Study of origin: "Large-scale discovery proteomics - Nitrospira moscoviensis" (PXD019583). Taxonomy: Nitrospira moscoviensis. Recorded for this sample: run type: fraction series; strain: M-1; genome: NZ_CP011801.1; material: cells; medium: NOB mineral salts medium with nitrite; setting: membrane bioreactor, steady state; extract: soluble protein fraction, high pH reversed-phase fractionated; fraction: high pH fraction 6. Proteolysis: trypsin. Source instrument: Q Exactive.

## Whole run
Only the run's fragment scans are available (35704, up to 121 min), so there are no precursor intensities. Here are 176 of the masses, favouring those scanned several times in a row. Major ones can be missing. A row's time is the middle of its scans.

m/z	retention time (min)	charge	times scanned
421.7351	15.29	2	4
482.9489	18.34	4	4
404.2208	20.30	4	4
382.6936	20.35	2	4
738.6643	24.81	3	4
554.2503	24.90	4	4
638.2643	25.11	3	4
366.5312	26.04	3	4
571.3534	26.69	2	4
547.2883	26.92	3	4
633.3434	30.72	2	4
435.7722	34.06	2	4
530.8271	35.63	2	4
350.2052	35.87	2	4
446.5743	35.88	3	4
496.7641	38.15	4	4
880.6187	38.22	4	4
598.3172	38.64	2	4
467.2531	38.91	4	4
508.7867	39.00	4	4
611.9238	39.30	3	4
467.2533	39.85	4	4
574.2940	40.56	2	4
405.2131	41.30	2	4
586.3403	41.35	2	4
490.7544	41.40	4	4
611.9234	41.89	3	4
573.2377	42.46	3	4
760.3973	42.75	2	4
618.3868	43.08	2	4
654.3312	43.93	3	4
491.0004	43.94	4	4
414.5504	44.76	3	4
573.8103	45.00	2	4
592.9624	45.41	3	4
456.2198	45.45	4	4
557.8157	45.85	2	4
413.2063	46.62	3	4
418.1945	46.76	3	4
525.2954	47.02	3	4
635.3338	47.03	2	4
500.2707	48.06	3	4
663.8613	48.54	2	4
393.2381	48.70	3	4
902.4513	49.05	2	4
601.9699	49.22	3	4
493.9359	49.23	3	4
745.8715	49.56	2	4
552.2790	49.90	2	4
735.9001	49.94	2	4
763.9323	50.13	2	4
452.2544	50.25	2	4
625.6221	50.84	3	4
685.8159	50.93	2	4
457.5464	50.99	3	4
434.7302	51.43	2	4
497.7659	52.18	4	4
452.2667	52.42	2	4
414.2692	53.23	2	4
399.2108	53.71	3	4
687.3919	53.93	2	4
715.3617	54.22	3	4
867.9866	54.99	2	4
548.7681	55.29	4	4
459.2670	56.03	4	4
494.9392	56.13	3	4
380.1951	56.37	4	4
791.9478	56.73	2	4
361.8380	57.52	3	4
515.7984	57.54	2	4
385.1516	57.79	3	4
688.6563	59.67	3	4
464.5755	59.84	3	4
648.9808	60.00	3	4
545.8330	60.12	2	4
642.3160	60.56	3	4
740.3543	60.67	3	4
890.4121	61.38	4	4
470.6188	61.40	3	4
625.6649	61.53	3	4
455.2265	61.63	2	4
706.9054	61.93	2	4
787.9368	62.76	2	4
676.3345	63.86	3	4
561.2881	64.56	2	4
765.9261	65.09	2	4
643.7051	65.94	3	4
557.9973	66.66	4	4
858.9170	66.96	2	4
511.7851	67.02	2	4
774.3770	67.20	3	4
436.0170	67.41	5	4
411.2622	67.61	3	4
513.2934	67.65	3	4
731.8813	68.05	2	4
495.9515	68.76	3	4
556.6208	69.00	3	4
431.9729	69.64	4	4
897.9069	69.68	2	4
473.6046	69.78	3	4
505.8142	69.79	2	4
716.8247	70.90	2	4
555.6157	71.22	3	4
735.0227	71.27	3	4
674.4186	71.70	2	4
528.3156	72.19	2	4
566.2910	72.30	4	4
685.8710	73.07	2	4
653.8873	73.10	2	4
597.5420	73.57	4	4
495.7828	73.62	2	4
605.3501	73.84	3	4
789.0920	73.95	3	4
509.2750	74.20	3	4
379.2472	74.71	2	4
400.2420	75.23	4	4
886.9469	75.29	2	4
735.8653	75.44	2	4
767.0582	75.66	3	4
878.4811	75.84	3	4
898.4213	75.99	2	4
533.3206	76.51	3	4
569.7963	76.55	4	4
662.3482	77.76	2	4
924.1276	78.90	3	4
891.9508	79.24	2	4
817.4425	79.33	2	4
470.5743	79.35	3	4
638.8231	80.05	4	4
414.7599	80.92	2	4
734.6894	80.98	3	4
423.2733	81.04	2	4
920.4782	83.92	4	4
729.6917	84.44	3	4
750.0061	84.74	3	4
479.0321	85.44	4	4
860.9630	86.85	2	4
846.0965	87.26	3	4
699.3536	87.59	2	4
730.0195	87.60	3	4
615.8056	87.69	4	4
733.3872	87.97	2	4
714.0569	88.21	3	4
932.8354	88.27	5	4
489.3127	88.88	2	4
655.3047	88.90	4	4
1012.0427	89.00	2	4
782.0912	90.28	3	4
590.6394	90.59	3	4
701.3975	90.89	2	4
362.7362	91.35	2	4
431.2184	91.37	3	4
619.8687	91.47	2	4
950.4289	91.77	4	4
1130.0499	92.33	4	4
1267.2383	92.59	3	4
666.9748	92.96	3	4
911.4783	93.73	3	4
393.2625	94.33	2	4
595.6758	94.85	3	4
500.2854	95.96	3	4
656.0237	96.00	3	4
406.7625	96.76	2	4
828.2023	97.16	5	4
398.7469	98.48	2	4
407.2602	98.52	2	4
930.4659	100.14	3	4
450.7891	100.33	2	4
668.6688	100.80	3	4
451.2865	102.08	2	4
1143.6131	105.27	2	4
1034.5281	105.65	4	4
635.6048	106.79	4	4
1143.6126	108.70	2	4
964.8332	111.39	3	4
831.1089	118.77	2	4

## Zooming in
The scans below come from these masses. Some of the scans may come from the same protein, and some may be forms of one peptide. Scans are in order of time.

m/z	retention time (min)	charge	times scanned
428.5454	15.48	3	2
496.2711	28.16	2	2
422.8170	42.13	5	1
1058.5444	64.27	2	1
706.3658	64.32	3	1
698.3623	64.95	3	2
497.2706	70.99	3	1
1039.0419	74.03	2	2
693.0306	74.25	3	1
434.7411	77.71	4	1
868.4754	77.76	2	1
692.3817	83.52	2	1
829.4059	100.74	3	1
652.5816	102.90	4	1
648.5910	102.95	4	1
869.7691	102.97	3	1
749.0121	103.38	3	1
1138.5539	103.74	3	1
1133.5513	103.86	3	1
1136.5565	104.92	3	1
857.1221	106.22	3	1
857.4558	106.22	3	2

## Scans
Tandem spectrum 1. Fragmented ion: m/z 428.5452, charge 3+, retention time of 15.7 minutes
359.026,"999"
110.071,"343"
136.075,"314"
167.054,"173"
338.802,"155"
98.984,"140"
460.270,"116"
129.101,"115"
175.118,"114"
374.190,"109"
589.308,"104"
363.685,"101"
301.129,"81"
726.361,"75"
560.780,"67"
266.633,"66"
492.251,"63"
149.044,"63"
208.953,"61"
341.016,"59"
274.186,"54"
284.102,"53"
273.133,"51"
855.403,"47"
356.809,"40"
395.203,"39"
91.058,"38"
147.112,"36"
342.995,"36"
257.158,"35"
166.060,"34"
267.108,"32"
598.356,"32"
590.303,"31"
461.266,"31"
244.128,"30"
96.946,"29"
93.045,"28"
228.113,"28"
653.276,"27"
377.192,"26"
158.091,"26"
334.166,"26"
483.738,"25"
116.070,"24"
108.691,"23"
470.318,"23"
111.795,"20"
Peak assignments:
175.118 y_1
274.186 y_2
460.270 y_3
589.308 y_4
726.361 y_5
363.685 y_5++
855.403 y_6
492.251 y_7++
560.780 y_8++
374.190 y_8+++
301.129 b_2
158.091 y_1-NH3
257.158 y_2-NH3
483.738 y_7-NH3++
273.133 a_2
377.192 internal HKE-H2O
395.203 internal HKE
110.071 Imm-H
136.075 Imm-Y
Plausible peptides:
- YHKEHEWVR (99%)

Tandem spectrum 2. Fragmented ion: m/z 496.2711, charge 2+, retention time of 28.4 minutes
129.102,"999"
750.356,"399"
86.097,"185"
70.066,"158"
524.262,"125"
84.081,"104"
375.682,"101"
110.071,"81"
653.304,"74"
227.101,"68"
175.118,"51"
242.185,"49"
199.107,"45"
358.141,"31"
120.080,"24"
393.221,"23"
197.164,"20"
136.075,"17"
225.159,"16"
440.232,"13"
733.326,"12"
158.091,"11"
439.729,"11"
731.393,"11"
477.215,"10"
Peak assignments:
175.118 y_1
393.221 y_3
524.262 y_4
653.304 y_5
750.356 y_6
375.682 y_6++
439.729 y_7++
242.185 b_2
158.091 y_1-NH3
733.326 y_6-NH3
225.159 b_2-NH3
199.107 internal PE-CO
227.101 internal PE
358.141 internal PEM
70.066 Imm-P
84.081 Imm-K-NH3
86.097 Imm-L/I
120.080 Imm-F
Plausible peptides:
- LKPEMFAR (99%)

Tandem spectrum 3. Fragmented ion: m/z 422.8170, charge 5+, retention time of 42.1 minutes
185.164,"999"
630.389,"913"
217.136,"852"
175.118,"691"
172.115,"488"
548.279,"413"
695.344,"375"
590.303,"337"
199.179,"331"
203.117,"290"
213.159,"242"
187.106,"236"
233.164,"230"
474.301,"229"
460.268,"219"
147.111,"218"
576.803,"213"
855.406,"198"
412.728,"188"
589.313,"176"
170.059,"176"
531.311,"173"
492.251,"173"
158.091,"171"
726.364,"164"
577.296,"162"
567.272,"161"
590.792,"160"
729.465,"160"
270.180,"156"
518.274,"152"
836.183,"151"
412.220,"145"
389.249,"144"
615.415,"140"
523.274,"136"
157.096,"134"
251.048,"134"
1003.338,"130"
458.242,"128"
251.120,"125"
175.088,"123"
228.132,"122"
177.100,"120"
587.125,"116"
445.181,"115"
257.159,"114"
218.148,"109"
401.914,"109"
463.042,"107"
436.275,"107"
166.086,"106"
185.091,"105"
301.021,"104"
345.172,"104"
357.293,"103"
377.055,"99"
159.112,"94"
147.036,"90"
Compared with scan 1, this peptide measures about 826.43 Da heavier. The peaks in common include scan 1's y_1, y_3, y_4, y_5, y_6 and y_7++.
Peak assignments:
175.118 y_1
460.268 y_3
589.313 y_4
726.364 y_5
855.406 y_6
492.251 y_7++
518.274 y_11+++
590.303 y_13+++
158.091 y_1-NH3
257.159 y_2-NH3
217.136 a_2
Plausible peptides:
- MIPSELRYHKEHEWVR (99%)

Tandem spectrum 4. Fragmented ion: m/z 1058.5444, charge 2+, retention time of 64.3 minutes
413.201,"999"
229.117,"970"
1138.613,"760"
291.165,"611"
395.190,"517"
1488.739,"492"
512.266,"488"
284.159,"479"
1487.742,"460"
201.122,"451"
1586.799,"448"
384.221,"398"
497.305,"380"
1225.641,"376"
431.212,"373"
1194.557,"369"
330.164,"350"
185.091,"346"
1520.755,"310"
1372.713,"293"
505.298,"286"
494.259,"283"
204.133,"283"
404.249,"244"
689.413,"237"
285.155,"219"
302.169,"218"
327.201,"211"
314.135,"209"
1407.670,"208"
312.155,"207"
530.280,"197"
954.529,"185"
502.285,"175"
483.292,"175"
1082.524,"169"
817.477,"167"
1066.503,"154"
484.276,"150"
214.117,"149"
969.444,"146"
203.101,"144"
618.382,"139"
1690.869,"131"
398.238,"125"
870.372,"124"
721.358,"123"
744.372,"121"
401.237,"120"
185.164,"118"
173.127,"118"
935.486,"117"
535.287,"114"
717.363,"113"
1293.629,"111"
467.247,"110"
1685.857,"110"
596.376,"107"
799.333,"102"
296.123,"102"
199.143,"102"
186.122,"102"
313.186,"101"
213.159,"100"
Peak assignments:
204.133 y_2
291.165 y_3
404.249 y_4
505.298 y_5
618.382 y_6
689.413 y_7
817.477 y_8
954.529 y_9
1138.613 y_11
1225.641 y_12
1372.713 y_13
1487.742 y_14
1586.799 y_15
1685.857 y_16
229.117 b_2
330.164 b_3
431.212 b_4
530.280 b_5
744.372 b_7
186.122 y_2-H2O
935.486 y_18-H2O++
312.155 b_3-H2O
413.201 b_4-H2O
512.266 b_5-H2O
201.122 a_2
302.169 a_3
502.285 a_5
185.091 internal SP
199.143 internal VV
203.101 internal TT
313.186 internal QAL
401.237 internal TTVV
1488.739 y_14 isotope
Plausible peptides:
- VETTVVDFSPSHQALTLSGK (99%)
Apparently also in the isolation window: IVGGVAVINVGAATETEMKEK, 2+, precursor 1058.56. Ions: b_2 213.159, b_4 327.201, b_6 497.305, y_4 535.287, b_7 596.376, y_9 1066.503, y_11 1194.557, y_12 1293.629, y_13 1407.670, y_14 1520.755, y_16 1690.869

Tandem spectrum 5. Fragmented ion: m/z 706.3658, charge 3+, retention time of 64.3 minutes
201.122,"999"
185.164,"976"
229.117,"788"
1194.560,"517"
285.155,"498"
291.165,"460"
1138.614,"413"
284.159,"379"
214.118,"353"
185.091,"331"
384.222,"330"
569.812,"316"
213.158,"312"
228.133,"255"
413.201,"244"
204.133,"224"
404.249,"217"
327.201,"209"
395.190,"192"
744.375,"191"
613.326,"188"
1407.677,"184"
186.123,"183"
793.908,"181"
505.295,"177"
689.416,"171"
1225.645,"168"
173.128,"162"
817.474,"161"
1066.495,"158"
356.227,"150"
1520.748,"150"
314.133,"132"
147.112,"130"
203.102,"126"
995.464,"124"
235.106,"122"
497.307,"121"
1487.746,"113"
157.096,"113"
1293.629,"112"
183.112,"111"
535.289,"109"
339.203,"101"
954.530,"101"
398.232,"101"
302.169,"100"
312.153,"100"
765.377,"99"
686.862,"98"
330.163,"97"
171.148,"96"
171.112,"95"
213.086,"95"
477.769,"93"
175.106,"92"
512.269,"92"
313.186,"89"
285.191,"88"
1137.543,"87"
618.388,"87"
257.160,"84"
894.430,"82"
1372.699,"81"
Peak assignments:
147.112 y_1
204.133 y_2
291.165 y_3
404.249 y_4
505.295 y_5
689.416 y_7
817.474 y_8
954.530 y_9
477.769 y_9++
1138.614 y_11
569.812 y_11++
1225.645 y_12
613.326 y_12++
686.862 y_13++
1487.746 y_14
793.908 y_15++
229.117 b_2
330.163 b_3
744.375 b_7
186.123 y_2-H2O
312.153 b_3-H2O
413.201 b_4-H2O
512.269 b_5-H2O
201.122 a_2
302.169 a_3
157.096 internal SP-CO
175.106 internal TT-CO
185.091 internal SP
203.102 internal TT
235.106 internal FS
313.186 internal QAL
Plausible peptides:
- VETTVVDFSPSHQALTLSGK as its M+1 isotope (99%)

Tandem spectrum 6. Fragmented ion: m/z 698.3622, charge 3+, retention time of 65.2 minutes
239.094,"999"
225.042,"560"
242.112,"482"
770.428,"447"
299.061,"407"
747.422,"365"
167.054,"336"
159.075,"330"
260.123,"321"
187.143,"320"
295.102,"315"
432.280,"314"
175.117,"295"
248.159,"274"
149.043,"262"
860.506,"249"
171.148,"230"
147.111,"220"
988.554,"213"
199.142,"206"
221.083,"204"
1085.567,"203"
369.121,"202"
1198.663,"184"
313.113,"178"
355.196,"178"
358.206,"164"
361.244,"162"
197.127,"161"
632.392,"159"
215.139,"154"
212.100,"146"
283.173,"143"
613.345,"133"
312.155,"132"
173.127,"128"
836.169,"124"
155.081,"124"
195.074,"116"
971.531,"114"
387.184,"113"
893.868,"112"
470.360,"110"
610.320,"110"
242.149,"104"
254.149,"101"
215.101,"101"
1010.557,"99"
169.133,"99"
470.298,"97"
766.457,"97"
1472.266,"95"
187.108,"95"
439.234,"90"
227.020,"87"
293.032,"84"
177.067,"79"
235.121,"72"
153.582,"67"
Peak assignments:
147.111 y_1
248.159 y_2
361.244 y_3
432.280 y_4
632.392 y_6
747.422 y_7
860.506 y_8
988.554 y_9
159.075 b_2
260.123 b_3
971.531 y_9-NH3
242.112 b_3-H2O
355.196 b_4-H2O
212.100 internal GPG
254.149 internal PGV
387.184 internal DTVA
610.320 internal PGVQLD
Plausible peptides:
- SATISSTM(ox)GPGVQLDTVALTK (99%)

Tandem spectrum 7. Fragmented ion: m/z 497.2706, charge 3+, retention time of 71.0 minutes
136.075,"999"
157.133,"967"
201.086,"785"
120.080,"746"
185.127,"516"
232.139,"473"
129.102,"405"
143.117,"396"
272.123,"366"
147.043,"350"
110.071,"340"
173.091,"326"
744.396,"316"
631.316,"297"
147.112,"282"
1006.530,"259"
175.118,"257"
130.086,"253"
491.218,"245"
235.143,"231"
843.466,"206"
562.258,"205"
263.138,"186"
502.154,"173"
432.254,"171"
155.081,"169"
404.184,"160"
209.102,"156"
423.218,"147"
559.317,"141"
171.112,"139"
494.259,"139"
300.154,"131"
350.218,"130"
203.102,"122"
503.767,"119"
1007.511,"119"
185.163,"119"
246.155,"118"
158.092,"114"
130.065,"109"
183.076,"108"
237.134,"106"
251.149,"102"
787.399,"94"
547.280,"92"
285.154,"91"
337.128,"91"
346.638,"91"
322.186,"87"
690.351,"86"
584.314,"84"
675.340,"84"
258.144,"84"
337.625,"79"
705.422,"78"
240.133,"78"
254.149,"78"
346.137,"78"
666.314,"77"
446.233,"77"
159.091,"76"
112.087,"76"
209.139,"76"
Peak assignments:
147.112 y_1
423.218 y_3
494.259 y_4
631.316 y_5
744.396 y_6
843.466 y_7
1006.530 y_8
503.767 y_8++
185.127 b_2
129.102 y_1-H2O
130.086 y_1-NH3
258.144 y_2-H2O
130.065 y_2-NH3++
157.133 a_2
143.117 internal AV-CO
171.112 internal AV
173.091 internal AE-CO
183.076 internal AE-H2O
201.086 internal AE
209.102 internal HA
235.143 internal VY-CO
251.149 internal LH
263.138 internal VY
272.123 internal AEA
300.154 internal EAV
322.186 internal LHA
350.218 internal VLH
110.071 Imm-H
120.080 Imm-F
136.075 Imm-Y
Plausible peptides:
- LAEAVYVLHAFEK (99%)

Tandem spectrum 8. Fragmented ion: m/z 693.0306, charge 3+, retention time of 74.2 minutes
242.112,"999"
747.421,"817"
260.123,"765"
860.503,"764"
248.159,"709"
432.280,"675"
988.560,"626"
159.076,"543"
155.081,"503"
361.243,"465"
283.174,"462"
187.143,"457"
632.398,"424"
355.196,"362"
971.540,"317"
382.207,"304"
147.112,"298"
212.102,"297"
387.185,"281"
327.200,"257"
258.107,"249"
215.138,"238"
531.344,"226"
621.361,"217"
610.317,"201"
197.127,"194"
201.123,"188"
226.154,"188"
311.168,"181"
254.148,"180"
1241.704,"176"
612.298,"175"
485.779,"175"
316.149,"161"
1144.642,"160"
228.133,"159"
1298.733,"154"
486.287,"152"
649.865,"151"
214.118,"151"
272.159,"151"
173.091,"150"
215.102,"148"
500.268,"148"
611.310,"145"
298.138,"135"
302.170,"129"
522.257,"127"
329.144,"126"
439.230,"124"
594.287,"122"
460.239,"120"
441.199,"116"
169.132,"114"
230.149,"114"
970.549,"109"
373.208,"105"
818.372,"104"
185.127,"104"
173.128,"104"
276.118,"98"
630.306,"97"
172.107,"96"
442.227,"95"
Relative to scan 6, the neutral mass is about 15.99 Da lighter. Recurring here: that scan's y_1, y_2, y_3, y_4, y_6, y_7, y_8 and y_9.
Peak assignments:
147.112 y_1
248.159 y_2
361.243 y_3
432.280 y_4
531.344 y_5
632.398 y_6
747.421 y_7
860.503 y_8
988.560 y_9
1144.642 y_11
1241.704 y_12
621.361 y_12++
1298.733 y_13
649.865 y_13++
159.076 b_2
260.123 b_3
373.208 b_4
460.239 b_5
230.149 y_2-H2O
970.549 y_9-H2O
971.540 y_9-NH3
485.779 y_9-H2O++
242.112 b_3-H2O
355.196 b_4-H2O
442.227 b_5-H2O
630.306 b_7-H2O
818.372 b_9-H2O
155.081 internal GP
173.091 internal AT
173.128 internal IS-CO
185.127 internal AL
187.143 internal TI-CO
197.127 internal TI-H2O
201.123 internal IS
212.102 internal GPG
215.138 internal TI
228.133 internal VQ
254.148 internal PGV
258.107 internal SST-H2O
272.159 internal TVA
276.118 internal SST
298.138 internal DTV-H2O
302.170 internal TIS
311.168 internal GPGV
316.149 internal DTV
382.207 internal PGVQ
387.185 internal DTVA
610.317 internal PGVQLD
Plausible peptides:
- SATISSTMGPGVQLDTVALTK (99%)

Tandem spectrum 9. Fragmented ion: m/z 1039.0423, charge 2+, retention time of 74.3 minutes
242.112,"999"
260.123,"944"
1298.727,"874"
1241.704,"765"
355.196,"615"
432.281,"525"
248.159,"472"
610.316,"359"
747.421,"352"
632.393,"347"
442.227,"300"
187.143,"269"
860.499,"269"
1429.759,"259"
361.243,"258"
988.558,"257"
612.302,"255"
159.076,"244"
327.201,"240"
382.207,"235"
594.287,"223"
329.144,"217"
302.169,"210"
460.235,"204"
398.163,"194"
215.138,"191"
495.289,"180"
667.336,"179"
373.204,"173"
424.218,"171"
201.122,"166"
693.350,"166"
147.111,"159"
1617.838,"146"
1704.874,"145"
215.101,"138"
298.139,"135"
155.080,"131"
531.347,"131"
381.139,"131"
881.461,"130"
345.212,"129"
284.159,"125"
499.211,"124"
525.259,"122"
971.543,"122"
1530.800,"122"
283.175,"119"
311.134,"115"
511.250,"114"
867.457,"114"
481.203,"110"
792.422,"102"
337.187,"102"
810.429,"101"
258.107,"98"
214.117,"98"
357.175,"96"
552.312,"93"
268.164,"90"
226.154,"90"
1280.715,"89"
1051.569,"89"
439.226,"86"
The same neutral mass as scan 8, in a different charge state and at about the same time. The peaks in common include that scan's y_4, y_5, y_6, y_7, y_8, y_9, y_12 and y_13.
Peak assignments:
147.111 y_1
248.159 y_2
361.243 y_3
432.281 y_4
531.347 y_5
632.393 y_6
747.421 y_7
860.499 y_8
988.558 y_9
1241.704 y_12
1298.727 y_13
1429.759 y_14
1530.800 y_15
1617.838 y_16
1704.874 y_17
159.076 b_2
260.123 b_3
373.204 b_4
460.235 b_5
971.543 y_9-NH3
1280.715 y_13-H2O
242.112 b_3-H2O
355.196 b_4-H2O
442.227 b_5-H2O
345.212 a_4
155.080 internal GP
187.143 internal TI-CO
201.122 internal IS
215.138 internal TI
284.159 internal TIS-H2O
302.169 internal TIS
357.175 internal QLD
382.207 internal PGVQ
495.289 internal PGVQL
610.316 internal PGVQLD
Plausible peptides:
- SATISSTMGPGVQLDTVALTK (99%)

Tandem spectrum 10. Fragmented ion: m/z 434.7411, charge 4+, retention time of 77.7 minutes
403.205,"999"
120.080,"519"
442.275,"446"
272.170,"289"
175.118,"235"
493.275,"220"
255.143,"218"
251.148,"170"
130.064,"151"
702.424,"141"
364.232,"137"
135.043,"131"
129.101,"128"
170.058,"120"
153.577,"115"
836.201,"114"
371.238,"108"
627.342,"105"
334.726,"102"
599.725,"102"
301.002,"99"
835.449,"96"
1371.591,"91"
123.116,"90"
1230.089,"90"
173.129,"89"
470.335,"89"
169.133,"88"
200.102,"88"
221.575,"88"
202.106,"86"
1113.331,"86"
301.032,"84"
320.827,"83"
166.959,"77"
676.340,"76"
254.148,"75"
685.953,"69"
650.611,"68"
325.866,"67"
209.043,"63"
Peak assignments:
175.118 y_1
272.170 y_2
371.238 y_3
442.275 y_4
702.424 y_6
251.148 b_2
364.232 b_3
493.275 b_4
255.143 y_2-NH3
120.080 Imm-F
Plausible peptides:
- LHLEVGDAAQFIAVPR (99%)

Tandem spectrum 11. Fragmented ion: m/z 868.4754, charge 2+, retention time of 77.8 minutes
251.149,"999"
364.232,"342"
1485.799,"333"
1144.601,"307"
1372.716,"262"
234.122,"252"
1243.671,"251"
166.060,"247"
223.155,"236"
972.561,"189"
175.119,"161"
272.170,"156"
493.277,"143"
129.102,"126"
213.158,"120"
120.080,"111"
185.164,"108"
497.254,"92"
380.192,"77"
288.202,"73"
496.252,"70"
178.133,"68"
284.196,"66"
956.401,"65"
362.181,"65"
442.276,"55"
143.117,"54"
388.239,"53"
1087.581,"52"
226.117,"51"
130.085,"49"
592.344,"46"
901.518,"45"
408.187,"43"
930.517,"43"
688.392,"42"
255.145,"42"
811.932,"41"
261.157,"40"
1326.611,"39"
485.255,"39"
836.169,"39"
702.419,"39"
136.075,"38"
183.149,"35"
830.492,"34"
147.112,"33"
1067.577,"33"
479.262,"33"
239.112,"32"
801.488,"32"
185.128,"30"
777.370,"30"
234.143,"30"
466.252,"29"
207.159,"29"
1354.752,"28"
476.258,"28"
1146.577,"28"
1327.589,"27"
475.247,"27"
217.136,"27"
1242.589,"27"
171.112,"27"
Same neutral mass as scan 10, at another charge and at about the same time. Recurring here: that scan's b_2, b_3, b_4, y_1, y_2, y_4 and y_6.
Peak assignments:
175.119 y_1
272.170 y_2
442.276 y_4
702.419 y_6
830.492 y_7
901.518 y_8
972.561 y_9
1087.581 y_10
1144.601 y_11
1243.671 y_12
1372.716 y_13
1485.799 y_14
811.932 y_15++
251.149 b_2
364.232 b_3
493.277 b_4
592.344 b_5
255.145 y_2-NH3
223.155 a_2
143.117 internal AV-CO
171.112 internal AV
185.128 internal IA
261.157 internal FI
284.196 internal IAV
362.181 internal HLE-H2O
380.192 internal HLE
479.262 internal HLEV
120.080 Imm-F
Plausible peptides:
- LHLEVGDAAQFIAVPR (99%)

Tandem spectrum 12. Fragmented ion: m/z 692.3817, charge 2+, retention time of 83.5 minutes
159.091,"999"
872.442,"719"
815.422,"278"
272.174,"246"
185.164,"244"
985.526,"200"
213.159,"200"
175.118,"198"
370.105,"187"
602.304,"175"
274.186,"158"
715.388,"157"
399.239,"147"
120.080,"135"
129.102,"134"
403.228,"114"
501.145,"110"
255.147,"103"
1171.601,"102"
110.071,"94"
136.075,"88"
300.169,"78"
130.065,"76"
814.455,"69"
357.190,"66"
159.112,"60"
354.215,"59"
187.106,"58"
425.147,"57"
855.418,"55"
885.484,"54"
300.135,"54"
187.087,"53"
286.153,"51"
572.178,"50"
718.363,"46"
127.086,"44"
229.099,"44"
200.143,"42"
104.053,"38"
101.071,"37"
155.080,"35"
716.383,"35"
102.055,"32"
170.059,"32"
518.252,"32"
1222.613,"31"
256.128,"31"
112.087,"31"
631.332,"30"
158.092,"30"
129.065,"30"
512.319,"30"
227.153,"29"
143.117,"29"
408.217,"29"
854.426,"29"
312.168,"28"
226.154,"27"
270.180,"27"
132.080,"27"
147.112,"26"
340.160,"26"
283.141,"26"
Peak assignments:
175.118 y_1
274.186 y_2
403.228 y_3
518.252 y_4
631.332 y_5
718.363 y_6
815.422 y_7
408.217 y_7++
872.442 y_8
985.526 y_9
1171.601 y_10
213.159 b_2
399.239 b_3
512.319 b_4
158.092 y_1-NH3
854.426 y_8-H2O
855.418 y_8-NH3
185.164 a_2
127.086 internal GP-CO
155.080 internal GP
272.174 internal WL-CO
286.153 internal VW
300.169 internal WL
357.190 internal WLG
102.055 Imm-E
112.087 Imm-R-NH3
159.091 Imm-W
Plausible peptides:
- LVWLGPSLDEVR (99%)

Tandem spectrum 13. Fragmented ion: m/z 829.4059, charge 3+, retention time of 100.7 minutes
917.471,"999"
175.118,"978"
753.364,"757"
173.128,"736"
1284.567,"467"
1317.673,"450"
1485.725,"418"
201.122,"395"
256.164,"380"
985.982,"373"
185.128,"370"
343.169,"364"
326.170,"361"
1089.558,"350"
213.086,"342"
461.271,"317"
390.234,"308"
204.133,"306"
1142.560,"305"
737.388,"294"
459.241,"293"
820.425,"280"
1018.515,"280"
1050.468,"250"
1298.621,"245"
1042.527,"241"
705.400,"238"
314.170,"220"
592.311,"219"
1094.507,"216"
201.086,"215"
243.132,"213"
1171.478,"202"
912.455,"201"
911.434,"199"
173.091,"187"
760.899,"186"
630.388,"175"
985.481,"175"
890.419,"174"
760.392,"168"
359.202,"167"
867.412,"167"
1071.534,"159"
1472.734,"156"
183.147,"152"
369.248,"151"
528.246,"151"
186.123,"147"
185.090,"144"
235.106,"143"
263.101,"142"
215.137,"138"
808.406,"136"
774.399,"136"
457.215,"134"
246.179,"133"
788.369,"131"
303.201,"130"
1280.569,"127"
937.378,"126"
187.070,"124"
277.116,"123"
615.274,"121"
Peak assignments:
204.133 y_2
303.201 y_3
390.234 y_4
461.271 y_5
592.311 y_6
705.400 y_7
820.425 y_8
917.471 y_9
459.241 y_9++
1018.515 y_10
1089.558 y_11
1094.507 y_20++
788.369 b_7
1050.468 b_9
1284.567 b_11
186.123 y_2-H2O
256.164 internal AIA
326.170 internal PDL
528.246 internal PDLMA
Plausible peptides:
- IKGGWMDFDYAIATPDLMASVGK (99%)

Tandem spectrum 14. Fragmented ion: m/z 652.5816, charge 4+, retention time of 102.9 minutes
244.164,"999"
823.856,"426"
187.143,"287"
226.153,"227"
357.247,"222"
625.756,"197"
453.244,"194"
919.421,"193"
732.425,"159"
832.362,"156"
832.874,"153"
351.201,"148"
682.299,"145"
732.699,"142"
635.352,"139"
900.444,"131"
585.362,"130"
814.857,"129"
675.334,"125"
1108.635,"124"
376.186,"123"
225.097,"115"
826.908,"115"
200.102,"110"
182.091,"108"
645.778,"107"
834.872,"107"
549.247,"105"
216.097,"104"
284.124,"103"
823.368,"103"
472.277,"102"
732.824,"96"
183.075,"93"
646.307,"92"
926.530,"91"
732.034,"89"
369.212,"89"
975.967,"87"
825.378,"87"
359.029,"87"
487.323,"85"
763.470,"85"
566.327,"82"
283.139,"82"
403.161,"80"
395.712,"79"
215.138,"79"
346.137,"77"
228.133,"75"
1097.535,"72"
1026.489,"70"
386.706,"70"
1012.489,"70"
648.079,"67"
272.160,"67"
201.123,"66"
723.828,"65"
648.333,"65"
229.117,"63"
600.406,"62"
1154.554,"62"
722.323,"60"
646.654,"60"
Peak assignments:
244.164 y_2
357.247 y_3
472.277 y_4
585.362 y_5
732.425 y_6
1097.535 y_9
1154.554 y_10
826.908 y_15++
900.444 y_16++
1012.489 y_18++
675.334 y_18+++
732.034 y_20+++
200.102 b_2
832.362 b_16++
226.153 y_2-H2O
228.133 y_4-NH3++
182.091 b_2-H2O
183.075 b_2-NH3
283.139 b_3-H2O
284.124 b_3-NH3
453.244 b_5-H2O
566.327 b_6-H2O
395.712 b_8-H2O++
823.368 b_16-H2O++
823.856 b_16-NH3++
648.079 prec-H2O++++
648.333 prec-NH3++++
187.143 internal TI-CO
201.123 internal IS
215.138 internal TI
225.097 internal SH
229.117 internal LD
272.160 internal TIG
376.186 internal FLD
Plausible peptides:
- QATIGISHFAQDALGDIVFLDLPK, carrying a calcium ion in place of two protons (+37.947 Da) at an undetermined site (90%)

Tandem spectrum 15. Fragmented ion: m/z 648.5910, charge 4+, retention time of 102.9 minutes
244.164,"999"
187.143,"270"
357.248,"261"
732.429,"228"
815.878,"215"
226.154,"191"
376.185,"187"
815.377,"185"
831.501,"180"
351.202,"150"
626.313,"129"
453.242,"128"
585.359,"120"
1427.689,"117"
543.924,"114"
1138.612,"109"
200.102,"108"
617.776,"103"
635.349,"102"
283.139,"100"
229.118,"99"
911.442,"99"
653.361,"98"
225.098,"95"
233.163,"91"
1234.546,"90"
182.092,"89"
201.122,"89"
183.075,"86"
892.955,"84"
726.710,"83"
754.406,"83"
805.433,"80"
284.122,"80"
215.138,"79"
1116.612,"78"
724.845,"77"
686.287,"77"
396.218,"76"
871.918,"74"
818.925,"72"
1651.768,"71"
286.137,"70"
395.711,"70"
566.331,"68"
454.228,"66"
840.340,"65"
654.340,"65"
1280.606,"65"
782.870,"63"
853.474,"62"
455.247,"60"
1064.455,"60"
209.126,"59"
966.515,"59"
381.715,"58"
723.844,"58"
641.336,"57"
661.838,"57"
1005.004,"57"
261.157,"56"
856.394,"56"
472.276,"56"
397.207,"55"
Peak assignments:
244.164 y_2
357.248 y_3
472.276 y_4
585.359 y_5
732.429 y_6
831.501 y_7
1138.612 y_10
818.925 y_15++
726.710 y_20+++
200.102 b_2
226.154 y_2-H2O
455.247 y_4-NH3
182.092 b_2-H2O
183.075 b_2-NH3
283.139 b_3-H2O
284.122 b_3-NH3
396.218 b_4-H2O
397.207 b_4-NH3
453.242 b_5-H2O
454.228 b_5-NH3
566.331 b_6-H2O
653.361 b_7-H2O
654.340 b_7-NH3
395.711 b_8-H2O++
626.313 b_12-H2O++
815.377 b_16-H2O++
815.878 b_16-NH3++
871.918 b_17-H2O++
187.143 internal TI-CO
201.122 internal IS
215.138 internal TI
225.098 internal SH
229.118 internal LD
233.163 internal FL-CO
261.157 internal FL
376.185 internal FLD
Plausible peptides:
- QATIGISHFAQDALGDIVFLDLPK with a sodium ion in place of a proton (+21.982 Da); the site is not settled (40%)

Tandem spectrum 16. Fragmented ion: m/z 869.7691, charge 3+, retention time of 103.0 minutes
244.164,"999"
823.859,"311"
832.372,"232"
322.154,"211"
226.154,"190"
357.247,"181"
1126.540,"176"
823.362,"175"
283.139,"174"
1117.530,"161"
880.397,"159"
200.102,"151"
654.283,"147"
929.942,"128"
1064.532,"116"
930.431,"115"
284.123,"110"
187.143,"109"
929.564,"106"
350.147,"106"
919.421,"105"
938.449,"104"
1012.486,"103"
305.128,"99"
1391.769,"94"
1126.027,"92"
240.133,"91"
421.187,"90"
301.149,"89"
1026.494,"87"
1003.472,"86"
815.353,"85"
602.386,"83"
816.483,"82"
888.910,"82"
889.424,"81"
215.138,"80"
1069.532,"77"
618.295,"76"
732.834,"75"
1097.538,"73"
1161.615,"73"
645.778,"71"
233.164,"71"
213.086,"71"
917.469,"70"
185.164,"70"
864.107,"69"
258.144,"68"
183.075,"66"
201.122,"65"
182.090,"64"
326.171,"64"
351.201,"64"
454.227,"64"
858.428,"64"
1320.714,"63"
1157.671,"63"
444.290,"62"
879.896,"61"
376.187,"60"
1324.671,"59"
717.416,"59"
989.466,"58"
Peak assignments:
244.164 y_2
357.247 y_3
1012.486 y_18++
1097.538 y_20++
200.102 b_2
301.149 b_3
654.283 b_12++
832.372 b_16++
888.910 b_17++
938.449 b_18++
1126.027 b_21++
226.154 y_2-H2O
182.090 b_2-H2O
183.075 b_2-NH3
283.139 b_3-H2O
284.123 b_3-NH3
454.227 b_5-NH3
645.778 b_12-NH3++
823.362 b_16-H2O++
823.859 b_16-NH3++
879.896 b_17-H2O++
880.397 b_17-NH3++
1003.472 b_19-NH3++
1117.530 b_21-NH3++
187.143 internal TI-CO
201.122 internal IS
215.138 internal TI
240.133 internal GIS-H2O
258.144 internal GIS
326.171 internal DLP
376.187 internal FLD
Plausible peptides:
- QATIGISHFAQDALGDIVFLDLPK plus a calcium ion in place of two protons (+37.947 Da), site not determined (40%)

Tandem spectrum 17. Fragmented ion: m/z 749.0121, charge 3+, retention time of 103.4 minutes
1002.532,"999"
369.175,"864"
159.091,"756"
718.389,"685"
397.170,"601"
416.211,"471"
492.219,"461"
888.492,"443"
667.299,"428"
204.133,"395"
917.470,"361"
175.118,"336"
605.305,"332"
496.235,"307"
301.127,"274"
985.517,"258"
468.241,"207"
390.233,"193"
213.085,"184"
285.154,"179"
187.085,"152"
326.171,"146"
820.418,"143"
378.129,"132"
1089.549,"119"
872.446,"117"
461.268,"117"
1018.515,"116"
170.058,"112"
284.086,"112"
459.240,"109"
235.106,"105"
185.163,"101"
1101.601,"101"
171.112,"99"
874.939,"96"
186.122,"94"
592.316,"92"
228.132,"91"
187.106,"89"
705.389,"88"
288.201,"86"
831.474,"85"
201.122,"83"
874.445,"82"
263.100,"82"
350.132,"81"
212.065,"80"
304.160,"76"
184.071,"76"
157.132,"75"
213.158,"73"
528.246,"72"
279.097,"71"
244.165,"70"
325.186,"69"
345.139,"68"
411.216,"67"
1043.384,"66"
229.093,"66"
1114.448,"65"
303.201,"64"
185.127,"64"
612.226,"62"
Relative to scan 13, the neutral mass is about 241.18 Da lighter. The peaks in common include that scan's y_5, y_6, y_7, y_8, y_9, y_9++, y_10 and y_11. Shifted by that mass: that scan's b_11 to 1043.384 (b_9 here).
Peak assignments:
204.133 y_2
303.201 y_3
390.233 y_4
461.268 y_5
592.316 y_6
705.389 y_7
820.418 y_8
917.470 y_9
459.240 y_9++
1018.515 y_10
1089.549 y_11
301.127 b_3
1043.384 b_9
186.122 y_2-H2O
187.106 y_2-NH3
326.171 internal PDL
350.132 internal DYA
378.129 internal DFD
528.246 internal PDLMA
159.091 Imm-W
Plausible peptides:
- GGWMDFDYAIATPDLMASVGK (99%)

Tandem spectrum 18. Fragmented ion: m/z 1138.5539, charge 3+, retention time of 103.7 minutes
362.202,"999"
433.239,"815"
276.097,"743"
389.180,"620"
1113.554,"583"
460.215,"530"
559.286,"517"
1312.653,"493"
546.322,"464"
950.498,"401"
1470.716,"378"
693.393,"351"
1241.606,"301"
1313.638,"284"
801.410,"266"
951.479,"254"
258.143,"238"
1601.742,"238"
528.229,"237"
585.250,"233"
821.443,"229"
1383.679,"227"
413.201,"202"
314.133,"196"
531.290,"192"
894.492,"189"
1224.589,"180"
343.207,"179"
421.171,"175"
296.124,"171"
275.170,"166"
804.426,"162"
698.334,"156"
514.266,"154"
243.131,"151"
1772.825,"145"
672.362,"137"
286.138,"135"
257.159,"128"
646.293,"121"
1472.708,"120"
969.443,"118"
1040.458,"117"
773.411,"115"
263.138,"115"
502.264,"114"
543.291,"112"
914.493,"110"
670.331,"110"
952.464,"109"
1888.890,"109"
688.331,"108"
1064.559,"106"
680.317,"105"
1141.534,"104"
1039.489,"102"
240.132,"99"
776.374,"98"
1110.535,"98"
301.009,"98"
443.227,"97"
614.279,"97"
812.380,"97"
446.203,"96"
Peak assignments:
275.170 y_2
362.202 y_3
433.239 y_4
546.322 y_5
693.393 y_6
821.443 y_7
950.498 y_8
1113.554 y_9
1241.606 y_10
1312.653 y_11
1383.679 y_12
1470.716 y_13
1601.742 y_14
276.097 b_2
389.180 b_3
460.215 b_4
559.286 b_5
672.362 b_6
801.410 b_7
914.493 b_8
257.159 y_2-H2O
258.143 y_2-NH3
804.426 y_7-NH3
1224.589 y_10-NH3
1141.534 y_21-NH3++
531.290 a_5
773.411 a_7
243.131 internal IE
286.138 internal DGL
296.124 internal PSE-H2O
314.133 internal PSE
413.201 internal PSEV
421.171 internal QYE
502.264 internal W(diox)IAV
528.229 internal PSEVD
585.250 internal PSEVDG
Plausible peptides:
- GW(diox)IAVIELSNPSEVDGLMSAAQYEQFLASQK (90%)

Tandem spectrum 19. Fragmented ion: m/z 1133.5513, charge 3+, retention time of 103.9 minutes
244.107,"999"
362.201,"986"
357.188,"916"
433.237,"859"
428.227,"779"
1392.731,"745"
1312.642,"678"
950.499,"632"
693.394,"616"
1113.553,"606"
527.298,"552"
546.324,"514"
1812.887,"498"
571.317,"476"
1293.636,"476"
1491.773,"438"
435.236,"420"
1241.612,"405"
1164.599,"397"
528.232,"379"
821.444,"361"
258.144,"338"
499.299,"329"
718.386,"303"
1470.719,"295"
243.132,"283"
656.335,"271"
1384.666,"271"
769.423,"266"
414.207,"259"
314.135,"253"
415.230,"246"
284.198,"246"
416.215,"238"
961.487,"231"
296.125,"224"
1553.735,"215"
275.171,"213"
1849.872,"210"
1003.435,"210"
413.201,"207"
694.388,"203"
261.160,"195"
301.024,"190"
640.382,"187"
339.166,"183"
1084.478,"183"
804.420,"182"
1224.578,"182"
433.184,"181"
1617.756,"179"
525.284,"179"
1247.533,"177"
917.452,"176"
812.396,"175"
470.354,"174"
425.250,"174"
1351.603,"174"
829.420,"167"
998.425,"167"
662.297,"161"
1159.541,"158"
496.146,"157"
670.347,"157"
Against scan 18, the neutral mass is about 15.01 Da lighter. Shared peaks include that scan's y_5, y_6, y_7, y_8, y_9, y_10, y_11 and y_13.
Peak assignments:
275.171 y_2
362.201 y_3
433.237 y_4
546.324 y_5
693.394 y_6
821.444 y_7
950.499 y_8
1113.553 y_9
1241.612 y_10
1312.642 y_11
1470.719 y_13
1617.756 y_14
244.107 b_2
357.188 b_3
428.227 b_4
527.298 b_5
640.382 b_6
769.423 b_7
258.144 y_2-NH3
415.230 y_4-H2O
416.215 y_4-NH3
804.420 y_7-NH3
1224.578 y_10-NH3
1164.599 b_11-NH3
499.299 a_5
243.132 internal IE
261.160 internal FL
284.198 internal IAV
296.125 internal PSE-H2O
314.135 internal PSE
413.201 internal LSN(deam)P
528.232 internal PSEVD
Plausible peptides:
- GWIAVIELSN(deam)PSEVDGLM(ox)SAAQYEQFLASQK (55%)
- GWIAVIELSNPSEVDGLM(ox)SAAQYEQFLASQK as its M+1 isotope (35%)

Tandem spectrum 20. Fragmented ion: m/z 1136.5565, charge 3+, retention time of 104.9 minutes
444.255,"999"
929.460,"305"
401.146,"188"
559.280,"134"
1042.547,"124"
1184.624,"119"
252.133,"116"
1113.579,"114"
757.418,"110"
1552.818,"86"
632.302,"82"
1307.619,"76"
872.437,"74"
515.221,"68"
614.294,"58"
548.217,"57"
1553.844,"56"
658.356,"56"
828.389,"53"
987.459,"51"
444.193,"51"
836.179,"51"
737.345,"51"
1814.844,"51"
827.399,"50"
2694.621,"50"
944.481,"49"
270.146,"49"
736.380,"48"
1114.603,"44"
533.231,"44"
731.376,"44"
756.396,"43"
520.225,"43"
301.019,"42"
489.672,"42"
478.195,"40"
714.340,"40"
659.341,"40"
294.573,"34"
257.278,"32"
Peak assignments:
444.255 y_4
559.280 y_5
658.356 y_6
757.418 y_7
872.437 y_8
929.460 y_9
1042.547 y_10
1113.579 y_11
1184.624 y_12
1552.818 y_16
533.231 b_5
632.302 b_6
731.376 b_7
944.481 b_9
1307.619 b_12
444.193 b_4-H2O
515.221 b_5-H2O
614.294 b_6-H2O
714.340 b_7-NH3
827.399 b_8-H2O
828.389 b_8-NH3
252.133 internal PAT-H2O
270.146 internal PAT
401.146 internal PGMD
548.217 internal PGMDF
Plausible peptides:
- EGQFAVVNVEAYPGMDFPATVAAIGDVVDPATR as its M+1 isotope (90%)

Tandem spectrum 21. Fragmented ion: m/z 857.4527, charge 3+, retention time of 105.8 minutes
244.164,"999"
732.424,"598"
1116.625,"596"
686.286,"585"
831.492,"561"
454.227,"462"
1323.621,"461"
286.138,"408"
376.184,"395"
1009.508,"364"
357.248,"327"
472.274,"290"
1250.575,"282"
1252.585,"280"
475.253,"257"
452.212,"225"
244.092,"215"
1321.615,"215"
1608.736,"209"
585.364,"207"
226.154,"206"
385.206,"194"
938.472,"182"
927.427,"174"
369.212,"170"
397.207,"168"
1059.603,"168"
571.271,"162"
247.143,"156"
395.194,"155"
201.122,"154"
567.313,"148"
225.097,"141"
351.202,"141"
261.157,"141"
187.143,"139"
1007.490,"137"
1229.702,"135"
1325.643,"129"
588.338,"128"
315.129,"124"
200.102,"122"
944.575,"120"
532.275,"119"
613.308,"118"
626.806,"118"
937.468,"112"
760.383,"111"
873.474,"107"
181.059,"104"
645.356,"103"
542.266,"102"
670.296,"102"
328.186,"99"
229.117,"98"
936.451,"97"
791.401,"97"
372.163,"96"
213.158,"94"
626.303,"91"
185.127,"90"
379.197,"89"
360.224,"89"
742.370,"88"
Peak assignments:
244.164 y_2
357.248 y_3
472.274 y_4
732.424 y_6
831.492 y_7
944.575 y_8
1059.603 y_9
1116.625 y_10
1229.702 y_11
200.102 b_2
226.154 y_2-H2O
397.207 b_4-NH3
454.227 b_5-NH3
567.313 b_6-NH3
791.401 b_8-NH3
938.472 b_9-NH3
1009.508 b_10-NH3
1252.585 b_12-H2O
1323.621 b_13-H2O
185.127 internal AL
201.122 internal IS
213.158 internal IV
225.097 internal SH
229.117 internal DI
247.143 internal VF
261.157 internal FL
286.138 internal LGD
328.186 internal DIV
360.224 internal IVF
372.163 internal SHF
376.184 internal FLD
385.206 internal GDIV
475.253 internal DIVF
Plausible peptides:
- QATIGISHFAQ(deam)DALGDIVFLDLPK (45%)
- Q(deam)ATIGISHFAQDALGDIVFLDLPK (25%)
- QATIGISHFAQDALGDIVFLDLPK as its M+1 isotope (15%)

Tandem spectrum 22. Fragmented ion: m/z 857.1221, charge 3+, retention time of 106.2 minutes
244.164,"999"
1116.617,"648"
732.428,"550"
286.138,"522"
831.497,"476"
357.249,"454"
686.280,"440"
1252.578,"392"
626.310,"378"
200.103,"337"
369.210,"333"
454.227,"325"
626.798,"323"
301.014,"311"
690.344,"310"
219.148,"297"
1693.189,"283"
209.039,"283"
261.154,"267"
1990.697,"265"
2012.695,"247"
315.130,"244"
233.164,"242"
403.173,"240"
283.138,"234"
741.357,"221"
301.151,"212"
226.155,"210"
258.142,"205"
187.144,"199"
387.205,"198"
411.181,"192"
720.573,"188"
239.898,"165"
Compared with scan 14, this peptide measures about 37.95 Da lighter. The peaks in common include scan 14's b_2, y_2, y_3 and y_6. Moved by the same mass: scan 14's y_10 to 1116.617.
Peak assignments:
244.164 y_2
357.249 y_3
732.428 y_6
831.497 y_7
1116.617 y_10
200.103 b_2
301.151 b_3
226.155 y_2-H2O
283.138 b_3-H2O
454.227 b_5-NH3
1252.578 b_12-NH3
626.310 b_12-H2O++
626.798 b_12-NH3++
258.142 internal GIS
286.138 internal LGD
315.130 internal AQD
Plausible peptides:
- QATIGISHFAQDALGDIVFLDLPK (90%)

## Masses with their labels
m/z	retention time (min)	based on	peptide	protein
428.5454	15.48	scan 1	YHKEHEWVR	gcvH
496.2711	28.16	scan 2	LKPEMFAR	Putative Acriflavine resistance protein A (A0A0K2GCZ0)
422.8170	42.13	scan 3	MIPSELRYHKEHEWVR	gcvH
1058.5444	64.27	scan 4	VETTVVDFSPSHQALTLSGK	Putative Acriflavine resistance protein A (A0A0K2GCZ0)
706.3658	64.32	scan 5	VETTVVDFSPSHQALTLSGK as its M+1 isotope	Putative Acriflavine resistance protein A (A0A0K2GCZ0)
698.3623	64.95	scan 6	SATISSTM(ox)GPGVQLDTVALTK	rplA
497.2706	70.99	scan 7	LAEAVYVLHAFEK	Phage-related protein (A0A0K2GCY5)
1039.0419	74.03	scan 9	SATISSTMGPGVQLDTVALTK	rplA
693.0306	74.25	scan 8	SATISSTMGPGVQLDTVALTK	rplA
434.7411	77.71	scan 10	LHLEVGDAAQFIAVPR	Putative Acriflavine resistance protein A (A0A0K2GCZ0)
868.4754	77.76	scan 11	LHLEVGDAAQFIAVPR	Putative Acriflavine resistance protein A (A0A0K2GCZ0)
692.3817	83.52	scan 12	LVWLGPSLDEVR	Phage-related protein (A0A0K2GCY5)
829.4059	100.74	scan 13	IKGGWMDFDYAIATPDLMASVGK	rplA
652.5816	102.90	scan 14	QATIGISHFAQDALGDIVFLDLPK, carrying a calcium ion in place of two protons (+37.947 Da) at an undetermined site	gcvH
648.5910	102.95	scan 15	QATIGISHFAQDALGDIVFLDLPK plus a sodium ion in place of a proton (+21.982 Da), site not determined (only a guess)	gcvH, if the peptide is right
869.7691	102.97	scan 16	QATIGISHFAQDALGDIVFLDLPK, carrying a calcium ion in place of two protons (+37.947 Da) at an undetermined site (only a guess)	gcvH, if the peptide is right
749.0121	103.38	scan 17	GGWMDFDYAIATPDLMASVGK	rplA
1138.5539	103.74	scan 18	GW(diox)IAVIELSNPSEVDGLMSAAQYEQFLASQK	gcvH
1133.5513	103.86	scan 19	GWIAVIELSN(deam)PSEVDGLM(ox)SAAQYEQFLASQK (uncertain)	gcvH
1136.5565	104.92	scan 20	EGQFAVVNVEAYPGMDFPATVAAIGDVVDPATR as its M+1 isotope	Putative Acriflavine resistance protein A (A0A0K2GCZ0)
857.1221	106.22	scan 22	QATIGISHFAQDALGDIVFLDLPK	gcvH
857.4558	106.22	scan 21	QATIGISHFAQ(deam)DALGDIVFLDLPK (modification uncertain)	gcvH

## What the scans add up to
- Scans 1, 3, 14, 18, 19, 21 and 22: 4 peptides of Glycine cleavage system H protein (gcvH, A0A0K2GBJ0). These scans cover residues 1-16, 21-44 and 97-127 of its 129 residues. Scans 15 and 16 may belong here too.
- Scans 2, 4, 5, 10, 11 and 20: 4 peptides of Putative Acriflavine resistance protein A (NITMOv2_2411, A0A0K2GCZ0). These scans cover residues 59-78, 258-290 and 305-328 of its 392 residues.
- Scans 6, 8, 9, 13 and 17: 3 peptides of Large ribosomal subunit protein uL1 (rplA, A0A0K2G9K8). These scans cover residues 100-122 and 207-227 of its 230 residues.
- Scans 7 and 12: 2 peptides of Phage-related protein (NITMOv2_2030, A0A0K2GCY5). These scans cover residues 4-15 and 70-82 of its 109 residues.